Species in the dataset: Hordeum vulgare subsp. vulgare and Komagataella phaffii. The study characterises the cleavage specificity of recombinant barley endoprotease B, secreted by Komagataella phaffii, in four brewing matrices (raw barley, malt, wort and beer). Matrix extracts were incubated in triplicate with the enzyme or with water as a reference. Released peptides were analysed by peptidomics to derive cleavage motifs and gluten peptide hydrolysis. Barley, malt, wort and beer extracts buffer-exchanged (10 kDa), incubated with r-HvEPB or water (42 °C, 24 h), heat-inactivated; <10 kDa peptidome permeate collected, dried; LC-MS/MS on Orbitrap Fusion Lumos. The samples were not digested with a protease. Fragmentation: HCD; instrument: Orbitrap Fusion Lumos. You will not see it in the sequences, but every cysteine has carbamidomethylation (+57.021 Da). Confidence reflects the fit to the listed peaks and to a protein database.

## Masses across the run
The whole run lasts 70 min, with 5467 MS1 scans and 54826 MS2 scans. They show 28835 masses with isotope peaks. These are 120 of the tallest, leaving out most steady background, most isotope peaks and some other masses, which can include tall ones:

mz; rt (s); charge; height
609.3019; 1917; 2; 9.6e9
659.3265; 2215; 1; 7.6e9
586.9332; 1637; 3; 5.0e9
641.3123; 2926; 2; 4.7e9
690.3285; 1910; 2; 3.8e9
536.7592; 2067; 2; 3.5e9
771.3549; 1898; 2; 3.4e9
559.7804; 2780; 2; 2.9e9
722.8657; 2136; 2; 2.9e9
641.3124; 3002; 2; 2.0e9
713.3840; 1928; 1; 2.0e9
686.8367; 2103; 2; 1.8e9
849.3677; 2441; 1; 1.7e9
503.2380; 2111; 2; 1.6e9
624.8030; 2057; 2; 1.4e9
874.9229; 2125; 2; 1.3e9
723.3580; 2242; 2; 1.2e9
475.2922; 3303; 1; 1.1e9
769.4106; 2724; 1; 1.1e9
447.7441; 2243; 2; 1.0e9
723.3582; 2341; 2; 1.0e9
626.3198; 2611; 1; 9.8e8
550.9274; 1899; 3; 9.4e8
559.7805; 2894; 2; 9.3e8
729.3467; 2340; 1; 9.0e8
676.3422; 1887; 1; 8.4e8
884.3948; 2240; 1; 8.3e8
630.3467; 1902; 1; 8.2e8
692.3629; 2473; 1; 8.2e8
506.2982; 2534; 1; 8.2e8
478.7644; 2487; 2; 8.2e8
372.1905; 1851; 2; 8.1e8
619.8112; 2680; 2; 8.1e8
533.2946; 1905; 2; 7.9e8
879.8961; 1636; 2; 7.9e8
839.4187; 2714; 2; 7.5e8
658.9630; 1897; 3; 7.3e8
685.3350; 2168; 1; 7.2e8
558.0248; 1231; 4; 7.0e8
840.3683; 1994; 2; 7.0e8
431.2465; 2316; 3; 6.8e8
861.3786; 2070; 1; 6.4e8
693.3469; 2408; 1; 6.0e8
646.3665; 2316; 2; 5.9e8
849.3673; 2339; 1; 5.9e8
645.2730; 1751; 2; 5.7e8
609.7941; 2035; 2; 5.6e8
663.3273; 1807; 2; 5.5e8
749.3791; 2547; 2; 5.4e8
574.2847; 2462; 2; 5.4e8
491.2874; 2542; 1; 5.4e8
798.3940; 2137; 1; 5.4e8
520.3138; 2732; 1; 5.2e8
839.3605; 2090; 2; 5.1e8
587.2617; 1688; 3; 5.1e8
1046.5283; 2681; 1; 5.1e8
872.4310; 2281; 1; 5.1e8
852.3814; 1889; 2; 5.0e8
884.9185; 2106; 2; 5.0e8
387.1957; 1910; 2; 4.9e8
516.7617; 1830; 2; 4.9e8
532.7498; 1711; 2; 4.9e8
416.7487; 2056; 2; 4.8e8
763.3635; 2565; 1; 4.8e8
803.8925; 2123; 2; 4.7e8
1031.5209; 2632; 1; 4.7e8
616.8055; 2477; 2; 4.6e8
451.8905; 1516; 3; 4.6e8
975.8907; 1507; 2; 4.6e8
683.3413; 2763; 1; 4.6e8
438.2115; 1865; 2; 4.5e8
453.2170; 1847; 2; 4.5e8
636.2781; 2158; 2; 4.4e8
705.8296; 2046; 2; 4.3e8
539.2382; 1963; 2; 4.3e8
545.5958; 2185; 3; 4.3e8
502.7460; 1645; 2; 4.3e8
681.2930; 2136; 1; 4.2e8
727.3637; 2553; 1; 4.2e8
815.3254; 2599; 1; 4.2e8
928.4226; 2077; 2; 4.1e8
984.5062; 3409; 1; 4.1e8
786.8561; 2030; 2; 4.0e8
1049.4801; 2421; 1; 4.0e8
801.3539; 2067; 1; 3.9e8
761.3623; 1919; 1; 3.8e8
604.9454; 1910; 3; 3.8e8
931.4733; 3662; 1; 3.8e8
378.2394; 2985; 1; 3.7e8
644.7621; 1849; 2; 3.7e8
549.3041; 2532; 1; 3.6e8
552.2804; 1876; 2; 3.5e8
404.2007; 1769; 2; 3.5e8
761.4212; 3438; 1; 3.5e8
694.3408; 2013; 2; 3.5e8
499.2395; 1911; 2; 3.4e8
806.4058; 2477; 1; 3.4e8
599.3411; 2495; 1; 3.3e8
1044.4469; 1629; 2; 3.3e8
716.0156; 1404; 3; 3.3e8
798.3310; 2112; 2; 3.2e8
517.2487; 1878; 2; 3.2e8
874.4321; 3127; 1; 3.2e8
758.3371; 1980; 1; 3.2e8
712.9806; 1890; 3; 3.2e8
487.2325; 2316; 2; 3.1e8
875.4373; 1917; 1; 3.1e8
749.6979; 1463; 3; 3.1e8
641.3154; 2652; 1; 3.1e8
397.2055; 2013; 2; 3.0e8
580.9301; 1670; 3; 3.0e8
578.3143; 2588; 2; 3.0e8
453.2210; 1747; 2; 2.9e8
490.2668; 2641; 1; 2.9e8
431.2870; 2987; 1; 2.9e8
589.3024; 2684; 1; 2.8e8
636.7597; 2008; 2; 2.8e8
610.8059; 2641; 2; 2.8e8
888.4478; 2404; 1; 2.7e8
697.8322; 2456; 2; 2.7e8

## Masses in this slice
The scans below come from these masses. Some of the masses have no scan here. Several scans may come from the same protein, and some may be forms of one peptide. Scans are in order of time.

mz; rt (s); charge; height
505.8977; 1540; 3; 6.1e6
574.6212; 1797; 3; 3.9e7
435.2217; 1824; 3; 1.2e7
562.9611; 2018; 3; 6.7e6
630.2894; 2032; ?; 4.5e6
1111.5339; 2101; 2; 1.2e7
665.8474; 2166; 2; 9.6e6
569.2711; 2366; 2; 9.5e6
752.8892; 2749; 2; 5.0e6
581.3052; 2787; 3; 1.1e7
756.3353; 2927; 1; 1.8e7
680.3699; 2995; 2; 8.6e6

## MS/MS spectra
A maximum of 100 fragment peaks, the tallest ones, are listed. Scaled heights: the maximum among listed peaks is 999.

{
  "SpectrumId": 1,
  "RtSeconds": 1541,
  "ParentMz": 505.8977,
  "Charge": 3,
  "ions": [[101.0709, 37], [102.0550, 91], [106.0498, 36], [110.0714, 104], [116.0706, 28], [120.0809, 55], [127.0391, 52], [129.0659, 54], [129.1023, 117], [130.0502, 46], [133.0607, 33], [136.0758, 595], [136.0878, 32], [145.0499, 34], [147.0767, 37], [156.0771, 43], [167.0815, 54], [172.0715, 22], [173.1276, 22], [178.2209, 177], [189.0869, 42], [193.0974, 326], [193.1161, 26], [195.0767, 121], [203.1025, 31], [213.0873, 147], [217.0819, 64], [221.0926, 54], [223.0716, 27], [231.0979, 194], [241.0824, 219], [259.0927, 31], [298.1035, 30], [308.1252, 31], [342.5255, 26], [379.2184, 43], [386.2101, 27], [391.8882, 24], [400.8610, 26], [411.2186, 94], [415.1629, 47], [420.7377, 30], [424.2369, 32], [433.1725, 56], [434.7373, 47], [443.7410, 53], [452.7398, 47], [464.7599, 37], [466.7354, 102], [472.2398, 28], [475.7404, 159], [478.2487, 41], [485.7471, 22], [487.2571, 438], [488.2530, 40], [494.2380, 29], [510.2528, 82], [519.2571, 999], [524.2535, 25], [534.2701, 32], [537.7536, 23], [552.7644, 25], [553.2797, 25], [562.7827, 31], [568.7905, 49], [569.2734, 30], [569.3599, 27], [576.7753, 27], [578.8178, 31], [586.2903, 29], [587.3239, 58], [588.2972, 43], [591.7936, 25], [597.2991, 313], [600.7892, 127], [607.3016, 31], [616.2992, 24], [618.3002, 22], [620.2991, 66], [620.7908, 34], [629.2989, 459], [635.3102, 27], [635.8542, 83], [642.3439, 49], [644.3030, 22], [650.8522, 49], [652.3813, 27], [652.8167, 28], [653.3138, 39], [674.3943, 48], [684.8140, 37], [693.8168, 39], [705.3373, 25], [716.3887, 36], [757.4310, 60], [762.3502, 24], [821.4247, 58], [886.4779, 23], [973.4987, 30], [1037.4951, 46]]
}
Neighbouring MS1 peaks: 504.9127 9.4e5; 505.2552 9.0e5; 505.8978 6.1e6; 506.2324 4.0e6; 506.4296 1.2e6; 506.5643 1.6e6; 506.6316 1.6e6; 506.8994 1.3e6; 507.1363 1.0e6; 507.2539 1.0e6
Annotation: 106.0498 -> y1, 674.3943 -> y7, 821.4247 -> y8, 411.2186 -> y8++, 475.7404 -> y9++, 1037.4951 -> y10, 519.2571 -> y10++, 600.7892 -> y11++, 400.8610 -> y11+++, 629.2989 -> y12++, 693.8168 -> y13++, 259.0927 -> b2, 757.4310 -> y8-CH4SO, 379.2184 -> y8-CH4SO++, 886.4779 -> y9-CH4SO, 443.7410 -> y9-CH4SO++, 466.7354 -> y9-H2O++, 487.2571 -> y10-CH4SO++, 510.2528 -> y10-H2O++, 568.7905 -> y11-CH4SO++, 597.2991 -> y12-CH4SO++, 620.2991 -> y12-H2O++, 620.7908 -> y12-NH3++, 684.8140 -> y13-H2O++, 241.0824 -> b2-H2O, 298.1035 -> b3-H2O, 102.0550 -> a1, 231.0979 -> a2, 189.0869 -> internal SE-CO, 193.0974 -> internal GY-CO, 217.0819 -> internal SE, 221.0926 -> internal GY, 308.1252 -> internal GYS, 136.0758 -> imm Y
Rank 1: EEGYSEM(+15.99)GRKGGLS (99%)
From: Uncharacterized protein (LOC123441058, A0A8I7B162, Hordeum vulgare) (or a close relative)

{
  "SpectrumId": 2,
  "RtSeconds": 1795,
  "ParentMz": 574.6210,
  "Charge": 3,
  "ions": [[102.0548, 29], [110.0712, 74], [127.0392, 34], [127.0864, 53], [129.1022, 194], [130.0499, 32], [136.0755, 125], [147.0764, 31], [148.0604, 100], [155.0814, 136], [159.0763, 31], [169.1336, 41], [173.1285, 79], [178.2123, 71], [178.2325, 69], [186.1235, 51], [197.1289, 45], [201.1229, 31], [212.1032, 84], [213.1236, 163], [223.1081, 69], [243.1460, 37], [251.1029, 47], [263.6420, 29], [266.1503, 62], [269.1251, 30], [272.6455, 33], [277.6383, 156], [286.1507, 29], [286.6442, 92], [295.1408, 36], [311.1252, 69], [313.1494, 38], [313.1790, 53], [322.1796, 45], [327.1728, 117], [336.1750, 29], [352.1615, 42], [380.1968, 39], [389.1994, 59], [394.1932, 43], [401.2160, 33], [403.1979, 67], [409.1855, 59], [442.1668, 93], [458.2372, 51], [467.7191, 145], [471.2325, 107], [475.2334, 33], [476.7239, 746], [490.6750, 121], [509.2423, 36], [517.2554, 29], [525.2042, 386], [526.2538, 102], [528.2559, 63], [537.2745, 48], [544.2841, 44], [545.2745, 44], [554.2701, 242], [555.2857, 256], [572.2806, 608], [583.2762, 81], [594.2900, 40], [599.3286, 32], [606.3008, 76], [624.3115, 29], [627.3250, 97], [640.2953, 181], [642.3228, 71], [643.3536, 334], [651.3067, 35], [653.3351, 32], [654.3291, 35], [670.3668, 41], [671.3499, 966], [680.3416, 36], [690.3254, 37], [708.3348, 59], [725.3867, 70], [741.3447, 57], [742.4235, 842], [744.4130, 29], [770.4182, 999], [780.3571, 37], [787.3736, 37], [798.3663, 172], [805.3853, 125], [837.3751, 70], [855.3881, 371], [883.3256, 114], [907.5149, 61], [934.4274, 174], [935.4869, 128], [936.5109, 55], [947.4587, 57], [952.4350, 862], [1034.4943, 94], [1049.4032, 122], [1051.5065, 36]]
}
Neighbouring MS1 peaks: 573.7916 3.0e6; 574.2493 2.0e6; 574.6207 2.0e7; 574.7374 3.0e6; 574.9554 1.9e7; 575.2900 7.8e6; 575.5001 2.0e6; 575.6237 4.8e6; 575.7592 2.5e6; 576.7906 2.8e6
Annotation: 148.0604 -> y1, 311.1252 -> y2, 526.2538 -> y4, 583.2762 -> y5, 640.2953 -> y6, 741.3447 -> y7, 798.3663 -> y8, 855.3881 -> y9, 952.4350 -> y10, 476.7239 -> y10++, 1051.5065 -> y11, 286.1507 -> b2, 471.2325 -> b4, 572.2806 -> b5, 286.6442 -> b5++, 671.3499 -> b6, 336.1750 -> b6++, 770.4182 -> b7, 130.0499 -> y1-H2O, 780.3571 -> y8-H2O, 837.3751 -> y9-H2O, 934.4274 -> y10-H2O, 467.7191 -> y10-H2O++, 517.2554 -> y11-H2O++, 269.1251 -> b2-NH3, 554.2701 -> b5-H2O, 277.6383 -> b5-H2O++, 653.3351 -> b6-H2O, 654.3291 -> b6-NH3, 327.1728 -> b6-H2O++, 544.2841 -> a5, 643.3536 -> a6, 742.4235 -> a7, 127.0864 -> internal PG-CO, 155.0814 -> internal PG, 159.0763 -> internal GT, 169.1336 -> internal VP-CO, 173.1285 -> internal TV-CO, 186.1235 -> internal GK, 197.1289 -> internal VP, 201.1229 -> internal TV, 212.1032 -> internal PGG, 223.1081 -> internal SY-CO, 243.1460 -> internal GGK, 251.1029 -> internal SY, 313.1494 -> internal PGGT, 102.0548 -> imm E, 136.0755 -> imm Y
Rank 1: REGQTVVPGGTGGKSYE (99%)
From: a variant or close relative of Uncharacterized protein (LOC123441058, A0A8I7B162, Hordeum vulgare)

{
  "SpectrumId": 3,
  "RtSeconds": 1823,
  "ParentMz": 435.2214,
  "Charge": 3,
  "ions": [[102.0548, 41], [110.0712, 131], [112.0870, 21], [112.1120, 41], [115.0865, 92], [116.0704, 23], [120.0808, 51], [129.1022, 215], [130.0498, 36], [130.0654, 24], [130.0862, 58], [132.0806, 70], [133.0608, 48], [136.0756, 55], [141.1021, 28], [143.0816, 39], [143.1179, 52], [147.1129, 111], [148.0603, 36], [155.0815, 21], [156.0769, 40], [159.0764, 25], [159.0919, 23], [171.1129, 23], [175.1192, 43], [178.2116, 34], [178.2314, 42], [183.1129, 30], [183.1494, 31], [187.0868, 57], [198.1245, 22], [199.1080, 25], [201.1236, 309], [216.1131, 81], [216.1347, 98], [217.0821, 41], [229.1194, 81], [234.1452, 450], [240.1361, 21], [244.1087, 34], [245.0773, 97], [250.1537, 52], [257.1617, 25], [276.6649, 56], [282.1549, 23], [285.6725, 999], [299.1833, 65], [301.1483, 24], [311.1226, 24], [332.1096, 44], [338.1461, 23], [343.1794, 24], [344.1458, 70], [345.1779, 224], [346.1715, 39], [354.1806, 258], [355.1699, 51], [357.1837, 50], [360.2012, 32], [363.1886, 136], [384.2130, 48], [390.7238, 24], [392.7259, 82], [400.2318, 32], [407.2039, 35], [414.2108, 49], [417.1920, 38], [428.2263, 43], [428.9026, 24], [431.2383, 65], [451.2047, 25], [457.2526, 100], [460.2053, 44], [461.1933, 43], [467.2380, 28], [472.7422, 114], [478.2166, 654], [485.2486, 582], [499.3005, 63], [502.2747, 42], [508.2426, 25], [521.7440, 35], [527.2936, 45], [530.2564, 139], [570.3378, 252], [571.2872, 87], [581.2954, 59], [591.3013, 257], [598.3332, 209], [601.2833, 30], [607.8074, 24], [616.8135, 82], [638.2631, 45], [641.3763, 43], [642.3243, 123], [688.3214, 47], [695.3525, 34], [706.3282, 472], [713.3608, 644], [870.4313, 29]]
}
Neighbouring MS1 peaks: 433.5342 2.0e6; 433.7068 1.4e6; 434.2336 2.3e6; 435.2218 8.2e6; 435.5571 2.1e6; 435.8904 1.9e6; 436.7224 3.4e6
Annotation: 147.1129 -> y1, 234.1452 -> y2, 363.1886 -> y3, 478.2166 -> y4, 591.3013 -> y5, 706.3282 -> y6, 581.2954 -> y10++, 616.8135 -> y11++, 143.0816 -> b2, 299.1833 -> b3, 428.2263 -> b4, 485.2486 -> b5, 598.3332 -> b6, 713.3608 -> b7, 357.1837 -> b7++, 129.1022 -> y1-H2O, 130.0862 -> y1-NH3, 216.1347 -> y2-H2O, 345.1779 -> y3-H2O, 460.2053 -> y4-H2O, 461.1933 -> y4-NH3, 688.3214 -> y6-H2O, 607.8074 -> y11-H2O++, 282.1549 -> b3-NH3, 467.2380 -> b5-H2O, 695.3525 -> b7-H2O, 115.0865 -> a2, 400.2318 -> a4, 457.2526 -> a5, 570.3378 -> a6, 143.1179 -> internal GI-CO, 171.1129 -> internal GI, 201.1236 -> internal ID-CO, 217.0821 -> internal ES, 229.1194 -> internal ID, 245.0773 -> internal DE, 332.1096 -> internal DES, 344.1458 -> internal DID, 414.2108 -> internal AREG, 102.0548 -> imm E, 112.0870 -> imm R-NH3
Rank 1: AAREGIDIDESK (99%)
From: Uncharacterized protein (LOC123441058, A0A8I7B162, Hordeum vulgare)

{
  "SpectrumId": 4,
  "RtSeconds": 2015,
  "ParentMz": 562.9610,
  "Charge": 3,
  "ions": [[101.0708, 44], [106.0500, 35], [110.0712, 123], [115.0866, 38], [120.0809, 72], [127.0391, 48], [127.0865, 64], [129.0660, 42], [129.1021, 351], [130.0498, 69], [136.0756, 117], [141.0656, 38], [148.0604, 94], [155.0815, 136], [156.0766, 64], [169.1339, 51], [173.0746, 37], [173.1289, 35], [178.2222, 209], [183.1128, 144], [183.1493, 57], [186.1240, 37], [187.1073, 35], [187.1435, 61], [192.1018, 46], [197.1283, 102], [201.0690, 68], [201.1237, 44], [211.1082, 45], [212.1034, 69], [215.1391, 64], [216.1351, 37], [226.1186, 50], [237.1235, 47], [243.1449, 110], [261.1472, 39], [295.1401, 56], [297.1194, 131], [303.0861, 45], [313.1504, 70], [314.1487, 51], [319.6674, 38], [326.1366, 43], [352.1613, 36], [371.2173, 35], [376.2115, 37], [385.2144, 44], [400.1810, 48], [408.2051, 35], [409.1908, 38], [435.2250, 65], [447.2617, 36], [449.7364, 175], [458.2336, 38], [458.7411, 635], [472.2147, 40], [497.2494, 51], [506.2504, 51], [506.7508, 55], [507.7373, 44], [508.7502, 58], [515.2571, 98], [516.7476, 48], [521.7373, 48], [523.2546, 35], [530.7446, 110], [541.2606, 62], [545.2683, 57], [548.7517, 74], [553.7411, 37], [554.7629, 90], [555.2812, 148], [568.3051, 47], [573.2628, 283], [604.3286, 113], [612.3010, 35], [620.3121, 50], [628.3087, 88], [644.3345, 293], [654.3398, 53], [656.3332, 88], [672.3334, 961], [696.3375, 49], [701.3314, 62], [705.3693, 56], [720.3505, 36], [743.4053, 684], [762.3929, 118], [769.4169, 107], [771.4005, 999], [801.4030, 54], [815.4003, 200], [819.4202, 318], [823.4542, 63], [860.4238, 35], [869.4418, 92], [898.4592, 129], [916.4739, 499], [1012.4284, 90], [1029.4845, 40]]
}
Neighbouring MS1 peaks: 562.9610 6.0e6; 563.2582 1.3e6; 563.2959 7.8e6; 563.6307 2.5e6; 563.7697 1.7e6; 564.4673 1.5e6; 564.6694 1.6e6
Annotation: 148.0604 -> y1, 261.1472 -> y2, 604.3286 -> y6, 762.3929 -> y8, 819.4202 -> y9, 916.4739 -> y10, 458.7411 -> y10++, 472.2147 -> b4, 573.2628 -> b5, 672.3334 -> b6, 771.4005 -> b7, 130.0498 -> y1-H2O, 801.4030 -> y9-H2O, 898.4592 -> y10-H2O, 449.7364 -> y10-H2O++, 654.3398 -> b14-H2O++, 545.2683 -> a5, 644.3345 -> a6, 743.4053 -> a7, 127.0865 -> internal PG-CO, 155.0815 -> internal PG, 169.1339 -> internal VP-CO, 173.1289 -> internal TV-CO, 183.1128 -> internal TV-H2O, 186.1240 -> internal GK, 187.1435 -> internal TL-CO, 197.1283 -> internal VP, 201.1237 -> internal TV, 212.1034 -> internal PGG, 215.1391 -> internal TL, 243.1449 -> internal GGK, 313.1504 -> internal PGGT
Rank 1: REGETVVPGGTGGKTLE (99%)
From: a variant or close relative of Uncharacterized protein (LOC123441058, A0A8I7B162, Hordeum vulgare)

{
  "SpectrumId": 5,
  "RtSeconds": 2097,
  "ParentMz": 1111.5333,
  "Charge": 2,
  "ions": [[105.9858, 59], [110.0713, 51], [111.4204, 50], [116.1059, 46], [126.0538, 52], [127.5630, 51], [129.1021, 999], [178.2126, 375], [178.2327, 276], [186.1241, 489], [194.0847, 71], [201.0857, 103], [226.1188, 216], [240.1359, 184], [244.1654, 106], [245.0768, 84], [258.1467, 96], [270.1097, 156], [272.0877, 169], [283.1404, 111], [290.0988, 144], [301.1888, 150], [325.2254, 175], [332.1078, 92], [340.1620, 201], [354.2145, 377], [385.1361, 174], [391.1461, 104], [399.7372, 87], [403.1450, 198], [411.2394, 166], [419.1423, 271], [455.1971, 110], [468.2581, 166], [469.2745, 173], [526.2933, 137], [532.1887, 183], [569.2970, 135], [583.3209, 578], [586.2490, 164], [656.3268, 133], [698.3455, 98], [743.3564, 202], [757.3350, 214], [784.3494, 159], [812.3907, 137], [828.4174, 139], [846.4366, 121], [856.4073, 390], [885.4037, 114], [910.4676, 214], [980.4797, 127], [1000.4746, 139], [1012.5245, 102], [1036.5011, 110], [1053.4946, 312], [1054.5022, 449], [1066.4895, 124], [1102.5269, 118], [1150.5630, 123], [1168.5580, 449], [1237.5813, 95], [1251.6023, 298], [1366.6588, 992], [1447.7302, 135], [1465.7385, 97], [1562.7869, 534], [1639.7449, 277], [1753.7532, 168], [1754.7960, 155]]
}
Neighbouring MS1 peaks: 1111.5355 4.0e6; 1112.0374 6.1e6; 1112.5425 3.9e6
Annotation: 244.1654 -> y2, 301.1888 -> y3, 469.2745 -> y5, 526.2933 -> y6, 583.3209 -> y7, 698.3455 -> y8, 812.3907 -> y10, 1000.4746 -> y12, 1168.5580 -> y14, 1366.6588 -> y16, 1465.7385 -> y17, 1562.7869 -> y18, 910.4676 -> y20++, 201.0857 -> b2, 403.1450 -> b4, 532.1887 -> b5, 757.3350 -> b7, 856.4073 -> b8, 1054.5022 -> b10, 1639.7449 -> b17, 354.2145 -> y4-H2O, 1053.4946 -> y13-H2O, 1150.5630 -> y14-H2O, 1251.6023 -> y15-H2O, 1447.7302 -> y17-H2O, 270.1097 -> b3-H2O, 385.1361 -> b4-H2O, 1036.5011 -> b10-H2O, 1102.5269 -> parent-H2O++, 186.1241 -> internal GK, 226.1188 -> internal GPA, 240.1359 -> internal EK-H2O, 245.0768 -> internal DE, 258.1467 -> internal EK, 272.0877 -> internal SSD-H2O, 283.1404 -> internal GGPA, 290.0988 -> internal SSD, 325.2254 -> internal KPV, 332.1078 -> internal SDE, 419.1423 -> internal SSDE
Rank 1: (+42.01)-ASSDEKPVPTPASTGGDGGPAGKP (99%)
From: Predicted protein (LOC123440252, F2EBF9, Hordeum vulgare)

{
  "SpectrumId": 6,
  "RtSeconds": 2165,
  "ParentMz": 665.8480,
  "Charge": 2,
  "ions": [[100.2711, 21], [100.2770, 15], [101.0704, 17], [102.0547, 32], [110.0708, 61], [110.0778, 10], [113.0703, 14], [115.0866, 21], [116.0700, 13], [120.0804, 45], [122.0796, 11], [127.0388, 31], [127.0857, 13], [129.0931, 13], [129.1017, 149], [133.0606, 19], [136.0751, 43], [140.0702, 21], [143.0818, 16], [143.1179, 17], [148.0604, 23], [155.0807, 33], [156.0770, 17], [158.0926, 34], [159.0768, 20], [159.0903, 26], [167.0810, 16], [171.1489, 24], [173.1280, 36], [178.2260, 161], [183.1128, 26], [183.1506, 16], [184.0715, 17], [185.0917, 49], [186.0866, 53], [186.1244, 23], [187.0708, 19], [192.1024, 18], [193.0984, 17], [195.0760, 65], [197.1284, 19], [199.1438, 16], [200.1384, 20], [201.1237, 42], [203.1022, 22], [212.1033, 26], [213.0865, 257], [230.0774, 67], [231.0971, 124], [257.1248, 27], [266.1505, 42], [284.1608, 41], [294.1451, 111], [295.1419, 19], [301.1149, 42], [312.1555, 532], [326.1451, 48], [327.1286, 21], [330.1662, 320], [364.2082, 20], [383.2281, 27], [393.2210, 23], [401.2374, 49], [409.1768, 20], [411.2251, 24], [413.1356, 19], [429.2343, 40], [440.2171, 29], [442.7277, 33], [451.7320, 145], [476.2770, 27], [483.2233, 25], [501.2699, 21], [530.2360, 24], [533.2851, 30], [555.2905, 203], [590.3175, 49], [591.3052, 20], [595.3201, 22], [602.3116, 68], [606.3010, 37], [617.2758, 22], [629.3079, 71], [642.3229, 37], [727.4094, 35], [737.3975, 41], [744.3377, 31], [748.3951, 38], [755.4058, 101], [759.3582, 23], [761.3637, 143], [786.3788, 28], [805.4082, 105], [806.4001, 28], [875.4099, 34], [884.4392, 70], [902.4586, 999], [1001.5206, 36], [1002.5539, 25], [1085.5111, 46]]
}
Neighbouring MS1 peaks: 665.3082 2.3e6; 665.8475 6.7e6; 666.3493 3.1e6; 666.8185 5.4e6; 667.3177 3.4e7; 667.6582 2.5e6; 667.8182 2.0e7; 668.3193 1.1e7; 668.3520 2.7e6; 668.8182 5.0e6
Annotation: 148.0604 -> y1, 476.2770 -> y4, 533.2851 -> y5, 590.3175 -> y6, 748.3951 -> y8, 805.4082 -> y9, 902.4586 -> y10, 451.7320 -> y10++, 1001.5206 -> y11, 501.2699 -> y11++, 231.0971 -> b2, 330.1662 -> b3, 429.2343 -> b4, 884.4392 -> y10-H2O, 442.7277 -> y10-H2O++, 213.0865 -> b2-H2O, 312.1555 -> b3-H2O, 411.2251 -> b4-H2O, 102.0547 -> a1, 203.1022 -> a2, 401.2374 -> a4, 127.0857 -> internal PG-CO, 155.0807 -> internal PG, 159.0768 -> internal GT, 171.1489 -> internal VV-CO, 173.1280 -> internal TV-CO, 183.1128 -> internal TV-H2O, 186.1244 -> internal GK, 197.1284 -> internal VP, 199.1438 -> internal VV, 201.1237 -> internal TV, 212.1033 -> internal PGG
Rank 1: ETVVPGGTGGKSLE (99%)
From: Uncharacterized protein (LOC123441058, A0A8I7B162, Hordeum vulgare)

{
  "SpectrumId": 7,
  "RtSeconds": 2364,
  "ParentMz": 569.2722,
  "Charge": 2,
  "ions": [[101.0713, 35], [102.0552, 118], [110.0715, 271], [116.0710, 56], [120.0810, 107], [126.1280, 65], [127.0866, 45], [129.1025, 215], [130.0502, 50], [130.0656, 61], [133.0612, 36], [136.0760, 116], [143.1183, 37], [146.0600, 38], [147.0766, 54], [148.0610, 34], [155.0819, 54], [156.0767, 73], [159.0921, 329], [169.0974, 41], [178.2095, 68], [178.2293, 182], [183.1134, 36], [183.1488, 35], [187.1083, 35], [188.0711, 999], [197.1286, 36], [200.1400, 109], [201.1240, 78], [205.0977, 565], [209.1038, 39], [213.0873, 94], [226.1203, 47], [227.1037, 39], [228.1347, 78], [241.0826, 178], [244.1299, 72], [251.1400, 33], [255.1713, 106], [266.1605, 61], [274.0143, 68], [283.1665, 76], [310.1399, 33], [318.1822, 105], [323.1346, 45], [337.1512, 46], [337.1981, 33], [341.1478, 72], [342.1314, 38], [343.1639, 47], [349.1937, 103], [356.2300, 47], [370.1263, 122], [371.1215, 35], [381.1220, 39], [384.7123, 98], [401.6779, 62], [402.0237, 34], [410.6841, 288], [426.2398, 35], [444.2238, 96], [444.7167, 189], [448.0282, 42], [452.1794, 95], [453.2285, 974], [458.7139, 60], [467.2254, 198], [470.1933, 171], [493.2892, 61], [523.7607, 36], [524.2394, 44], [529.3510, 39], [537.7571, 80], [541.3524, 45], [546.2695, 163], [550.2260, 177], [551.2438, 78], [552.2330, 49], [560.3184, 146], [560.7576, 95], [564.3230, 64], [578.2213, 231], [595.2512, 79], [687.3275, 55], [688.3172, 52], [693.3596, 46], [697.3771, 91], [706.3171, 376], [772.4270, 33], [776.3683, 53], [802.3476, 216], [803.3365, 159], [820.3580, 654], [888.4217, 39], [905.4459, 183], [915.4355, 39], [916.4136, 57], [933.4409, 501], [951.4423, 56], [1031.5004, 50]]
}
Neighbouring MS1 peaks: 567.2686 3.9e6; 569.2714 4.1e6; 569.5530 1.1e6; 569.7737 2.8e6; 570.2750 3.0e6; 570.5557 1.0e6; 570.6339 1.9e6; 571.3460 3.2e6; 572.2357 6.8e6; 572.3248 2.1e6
Annotation: 205.0977 -> y1, 318.1822 -> y2, 560.3184 -> y4, 697.3771 -> y5, 349.1937 -> y5++, 384.7123 -> y6++, 241.0826 -> b2, 370.1263 -> b3, 578.2213 -> b5, 706.3171 -> b6, 820.3580 -> b7, 410.6841 -> b7++, 933.4409 -> b8, 467.2254 -> b8++, 802.3476 -> b7-H2O, 803.3365 -> b7-NH3, 401.6779 -> b7-H2O++, 915.4355 -> b8-H2O, 916.4136 -> b8-NH3, 458.7139 -> b8-NH3++, 213.0873 -> a2, 342.1314 -> a3, 550.2260 -> a5, 905.4459 -> a8, 560.7576 -> parent-NH3++, 200.1400 -> internal NI-CO, 209.1038 -> internal AH, 228.1347 -> internal NI, 266.1605 -> internal HK, 337.1981 -> internal AHK, 356.2300 -> internal KNI, 493.2892 -> internal HKNI, 101.0713 -> imm Q, 102.0552 -> imm E, 110.0715 -> imm H, 159.0921 -> imm W
Rank 1: (-17.03)-QEEAHKNIW (95%)
From: Malic enzyme (LOC123444382, F2ELT5, Hordeum vulgare)

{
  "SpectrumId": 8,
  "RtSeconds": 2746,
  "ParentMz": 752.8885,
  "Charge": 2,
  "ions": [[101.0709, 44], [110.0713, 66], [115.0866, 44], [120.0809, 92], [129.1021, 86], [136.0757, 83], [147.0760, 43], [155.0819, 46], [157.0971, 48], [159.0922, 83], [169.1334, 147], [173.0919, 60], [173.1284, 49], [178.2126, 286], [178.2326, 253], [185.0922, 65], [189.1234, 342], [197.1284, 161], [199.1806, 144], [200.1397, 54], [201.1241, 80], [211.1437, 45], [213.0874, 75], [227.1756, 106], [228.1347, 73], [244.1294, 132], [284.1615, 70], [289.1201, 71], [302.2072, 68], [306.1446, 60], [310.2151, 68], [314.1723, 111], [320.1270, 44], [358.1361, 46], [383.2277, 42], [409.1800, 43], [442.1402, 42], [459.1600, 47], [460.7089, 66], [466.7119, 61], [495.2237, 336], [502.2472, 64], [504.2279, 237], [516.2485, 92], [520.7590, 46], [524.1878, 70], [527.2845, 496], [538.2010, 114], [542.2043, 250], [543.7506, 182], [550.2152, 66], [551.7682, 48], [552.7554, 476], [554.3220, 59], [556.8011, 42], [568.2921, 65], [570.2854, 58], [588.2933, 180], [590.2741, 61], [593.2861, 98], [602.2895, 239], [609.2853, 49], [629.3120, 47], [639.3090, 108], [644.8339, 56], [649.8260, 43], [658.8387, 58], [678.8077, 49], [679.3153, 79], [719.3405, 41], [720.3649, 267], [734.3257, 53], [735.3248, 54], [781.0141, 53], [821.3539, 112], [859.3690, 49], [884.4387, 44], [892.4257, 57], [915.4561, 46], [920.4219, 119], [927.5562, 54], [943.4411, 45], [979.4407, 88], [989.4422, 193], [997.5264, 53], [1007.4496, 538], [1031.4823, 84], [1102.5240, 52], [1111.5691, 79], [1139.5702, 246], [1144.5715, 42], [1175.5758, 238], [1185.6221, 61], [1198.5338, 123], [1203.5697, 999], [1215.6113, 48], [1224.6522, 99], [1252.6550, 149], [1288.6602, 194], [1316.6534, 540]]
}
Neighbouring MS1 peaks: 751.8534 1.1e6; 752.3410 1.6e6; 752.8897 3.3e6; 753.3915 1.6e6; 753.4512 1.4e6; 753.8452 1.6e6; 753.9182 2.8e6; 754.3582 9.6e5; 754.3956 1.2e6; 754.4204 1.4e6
Annotation: 189.1234 -> y2, 302.2072 -> y3, 927.5562 -> y9, 173.0919 -> b2, 320.1270 -> b3, 821.3539 -> b7, 920.4219 -> b8, 460.7089 -> b8++, 1007.4496 -> b9, 504.2279 -> b9++, 552.7554 -> b10++, 1203.5697 -> b11, 602.2895 -> b11++, 1316.6534 -> b12, 658.8387 -> b12++, 155.0819 -> b2-H2O, 989.4422 -> b9-H2O, 495.2237 -> b9-H2O++, 543.7506 -> b10-H2O++, 1139.5702 -> b11-CH4SO, 593.2861 -> b11-H2O++, 1252.6550 -> b12-CH4SO, 649.8260 -> b12-H2O++, 892.4257 -> a8, 1175.5758 -> a11, 1288.6602 -> a12, 284.1615 -> internal VSP, 310.2151 -> internal PVI, 383.2277 -> internal VSPV
Rank 1: TAM(+15.99)EESRVSPVILG (99%)
From: Predicted protein (F2EJ82, Hordeum vulgare)

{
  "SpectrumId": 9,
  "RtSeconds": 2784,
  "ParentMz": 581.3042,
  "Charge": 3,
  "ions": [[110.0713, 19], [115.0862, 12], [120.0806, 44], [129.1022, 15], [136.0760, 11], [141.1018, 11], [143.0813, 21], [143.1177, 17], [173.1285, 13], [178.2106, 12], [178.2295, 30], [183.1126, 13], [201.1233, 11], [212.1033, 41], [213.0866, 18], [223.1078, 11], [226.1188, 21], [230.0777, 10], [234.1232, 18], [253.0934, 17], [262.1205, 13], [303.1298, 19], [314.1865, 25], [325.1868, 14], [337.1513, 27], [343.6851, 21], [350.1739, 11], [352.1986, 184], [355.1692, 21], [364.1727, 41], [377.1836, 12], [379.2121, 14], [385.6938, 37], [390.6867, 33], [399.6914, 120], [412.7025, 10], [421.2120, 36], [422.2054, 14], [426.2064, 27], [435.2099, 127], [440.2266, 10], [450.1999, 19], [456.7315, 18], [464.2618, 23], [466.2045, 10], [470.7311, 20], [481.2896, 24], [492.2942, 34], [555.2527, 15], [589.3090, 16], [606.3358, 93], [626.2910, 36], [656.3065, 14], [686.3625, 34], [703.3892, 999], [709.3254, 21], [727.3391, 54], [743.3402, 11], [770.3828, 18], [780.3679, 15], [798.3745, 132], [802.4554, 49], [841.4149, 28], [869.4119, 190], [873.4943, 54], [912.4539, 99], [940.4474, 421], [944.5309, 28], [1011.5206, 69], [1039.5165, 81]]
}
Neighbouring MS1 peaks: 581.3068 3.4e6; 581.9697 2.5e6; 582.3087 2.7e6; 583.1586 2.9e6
Annotation: 223.1078 -> y2, 379.2121 -> y3, 492.2942 -> y4, 606.3358 -> y5, 703.3892 -> y6, 352.1986 -> y6++, 802.4554 -> y7, 873.4943 -> y8, 944.5309 -> y9, 440.2266 -> b4, 626.2910 -> b6, 727.3391 -> b7, 364.1727 -> b7++, 798.3745 -> b8, 399.6914 -> b8++, 869.4119 -> b9, 435.2099 -> b9++, 940.4474 -> b10, 470.7311 -> b10++, 1039.5165 -> b11, 589.3090 -> y5-NH3, 686.3625 -> y6-NH3, 343.6851 -> y6-NH3++, 212.1033 -> b4-NH3++, 709.3254 -> b7-H2O, 355.1692 -> b7-H2O++, 780.3679 -> b8-H2O, 390.6867 -> b8-H2O++, 426.2064 -> b9-H2O++, 141.1018 -> a2, 770.3828 -> a8, 841.4149 -> a9, 912.4539 -> a10, 1011.5206 -> a11, 115.0862 -> internal AA-CO, 143.0813 -> internal AA, 213.0866 -> internal PD, 325.1868 -> internal PNI, 481.2896 -> internal PNIR, 555.2527 -> internal PDRAD, 120.0806 -> imm F
Rank 1: APDRADTAAAVPNIRFG (99%)
From: Predicted protein (F2EJ82, Hordeum vulgare)

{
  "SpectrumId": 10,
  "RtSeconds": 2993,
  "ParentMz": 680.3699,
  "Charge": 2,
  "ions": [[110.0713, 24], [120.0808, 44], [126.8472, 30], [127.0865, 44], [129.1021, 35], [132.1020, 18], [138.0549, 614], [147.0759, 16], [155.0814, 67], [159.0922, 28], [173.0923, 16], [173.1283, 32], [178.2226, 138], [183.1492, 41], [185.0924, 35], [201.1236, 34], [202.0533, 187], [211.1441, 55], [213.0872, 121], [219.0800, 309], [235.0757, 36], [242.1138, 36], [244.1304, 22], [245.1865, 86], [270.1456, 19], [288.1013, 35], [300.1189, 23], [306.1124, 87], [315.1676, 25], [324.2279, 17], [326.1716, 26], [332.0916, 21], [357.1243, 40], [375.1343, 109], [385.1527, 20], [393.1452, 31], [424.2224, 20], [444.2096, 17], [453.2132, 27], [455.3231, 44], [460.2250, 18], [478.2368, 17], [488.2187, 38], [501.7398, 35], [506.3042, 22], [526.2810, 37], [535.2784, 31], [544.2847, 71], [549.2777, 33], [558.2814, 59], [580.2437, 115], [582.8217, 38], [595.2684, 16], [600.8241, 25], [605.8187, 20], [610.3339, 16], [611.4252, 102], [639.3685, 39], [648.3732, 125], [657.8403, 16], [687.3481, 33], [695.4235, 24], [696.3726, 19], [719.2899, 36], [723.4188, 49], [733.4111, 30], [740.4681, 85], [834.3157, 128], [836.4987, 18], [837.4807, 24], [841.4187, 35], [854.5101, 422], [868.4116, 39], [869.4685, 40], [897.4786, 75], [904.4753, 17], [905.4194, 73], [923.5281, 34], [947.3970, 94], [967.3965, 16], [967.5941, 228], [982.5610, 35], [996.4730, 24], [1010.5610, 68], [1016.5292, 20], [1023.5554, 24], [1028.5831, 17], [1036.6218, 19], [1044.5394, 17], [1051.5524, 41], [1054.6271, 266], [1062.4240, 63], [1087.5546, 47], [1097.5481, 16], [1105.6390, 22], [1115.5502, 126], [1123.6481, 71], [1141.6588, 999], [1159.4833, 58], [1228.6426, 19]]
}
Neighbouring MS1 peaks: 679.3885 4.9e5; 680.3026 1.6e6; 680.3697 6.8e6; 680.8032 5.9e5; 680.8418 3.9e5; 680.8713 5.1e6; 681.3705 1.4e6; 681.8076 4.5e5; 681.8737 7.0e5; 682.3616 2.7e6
Annotation: 132.1020 -> y1, 245.1865 -> y2, 455.3231 -> y4, 611.4252 -> y5, 740.4681 -> y6, 854.5101 -> y7, 967.5941 -> y8, 1054.6271 -> y9, 1141.6588 -> y10, 219.0800 -> b2, 306.1124 -> b3, 393.1452 -> b4, 905.4194 -> b8, 453.2132 -> b8++, 501.7398 -> b9++, 1115.5502 -> b10, 558.2814 -> b10++, 1228.6426 -> b11, 836.4987 -> y7-H2O, 837.4807 -> y7-NH3, 1036.6218 -> y9-H2O, 1123.6481 -> y10-H2O, 155.0814 -> b2-CH4SO, 242.1138 -> b3-CH4SO, 288.1013 -> b3-H2O, 375.1343 -> b4-H2O, 488.2187 -> b5-H2O, 841.4187 -> b8-CH4SO, 444.2096 -> b8-H2O++, 1051.5524 -> b10-CH4SO, 1097.5481 -> b10-H2O, 549.2777 -> b10-H2O++, 605.8187 -> b11-H2O++, 1087.5546 -> a10, 648.3732 -> parent-CH4SO++, 173.1283 -> internal SI-CO, 183.1492 -> internal PI-CO, 201.1236 -> internal SI, 211.1441 -> internal PI, 235.0757 -> internal M(+15.99)S, 315.1676 -> internal SIN, 324.2279 -> internal PII
Rank 1: AM(+15.99)SSINERPIIL (99%)
From: Malic enzyme (LOC123444382, F2ELT5, Hordeum vulgare)

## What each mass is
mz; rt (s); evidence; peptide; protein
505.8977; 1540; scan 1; EEGYSEM(+15.99)GRKGGLS; Uncharacterized protein (A0A8I7B162) (or a close relative)
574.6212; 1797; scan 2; REGQTVVPGGTGGKSYE; a variant or close relative of Uncharacterized protein (A0A8I7B162)
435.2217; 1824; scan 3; AAREGIDIDESK; Uncharacterized protein (A0A8I7B162)
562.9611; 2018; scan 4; REGETVVPGGTGGKTLE; a variant or close relative of Uncharacterized protein (A0A8I7B162)
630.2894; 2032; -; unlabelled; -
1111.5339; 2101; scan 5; (+42.01)-ASSDEKPVPTPASTGGDGGPAGKP; Predicted protein (F2EBF9)
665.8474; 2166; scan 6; ETVVPGGTGGKSLE; Uncharacterized protein (A0A8I7B162)
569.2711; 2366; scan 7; (-17.03)-QEEAHKNIW; Malic enzyme (F2ELT5)
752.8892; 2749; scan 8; TAM(+15.99)EESRVSPVILG; Predicted protein (F2EJ82)
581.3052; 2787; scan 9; APDRADTAAAVPNIRFG; Predicted protein (F2EJ82)
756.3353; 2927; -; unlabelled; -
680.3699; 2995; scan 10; AM(+15.99)SSINERPIIL; Malic enzyme (F2ELT5)

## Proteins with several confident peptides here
- Scans 1, 2, 3, 4 and 6: 5 peptides of Uncharacterized protein (LOC123441058, A0A8I7B162, Hordeum vulgare) or of its close relatives.
- Scans 7 and 10: 2 peptides of Malic enzyme (LOC123444382, F2ELT5, Hordeum vulgare). These scans cover residues 394-402 and 464-475 of its 623 residues.
- Scans 8 and 9: 2 peptides of Predicted protein (F2EJ82, Hordeum vulgare). These scans cover residues 197-213 and 253-266 of its 464 residues.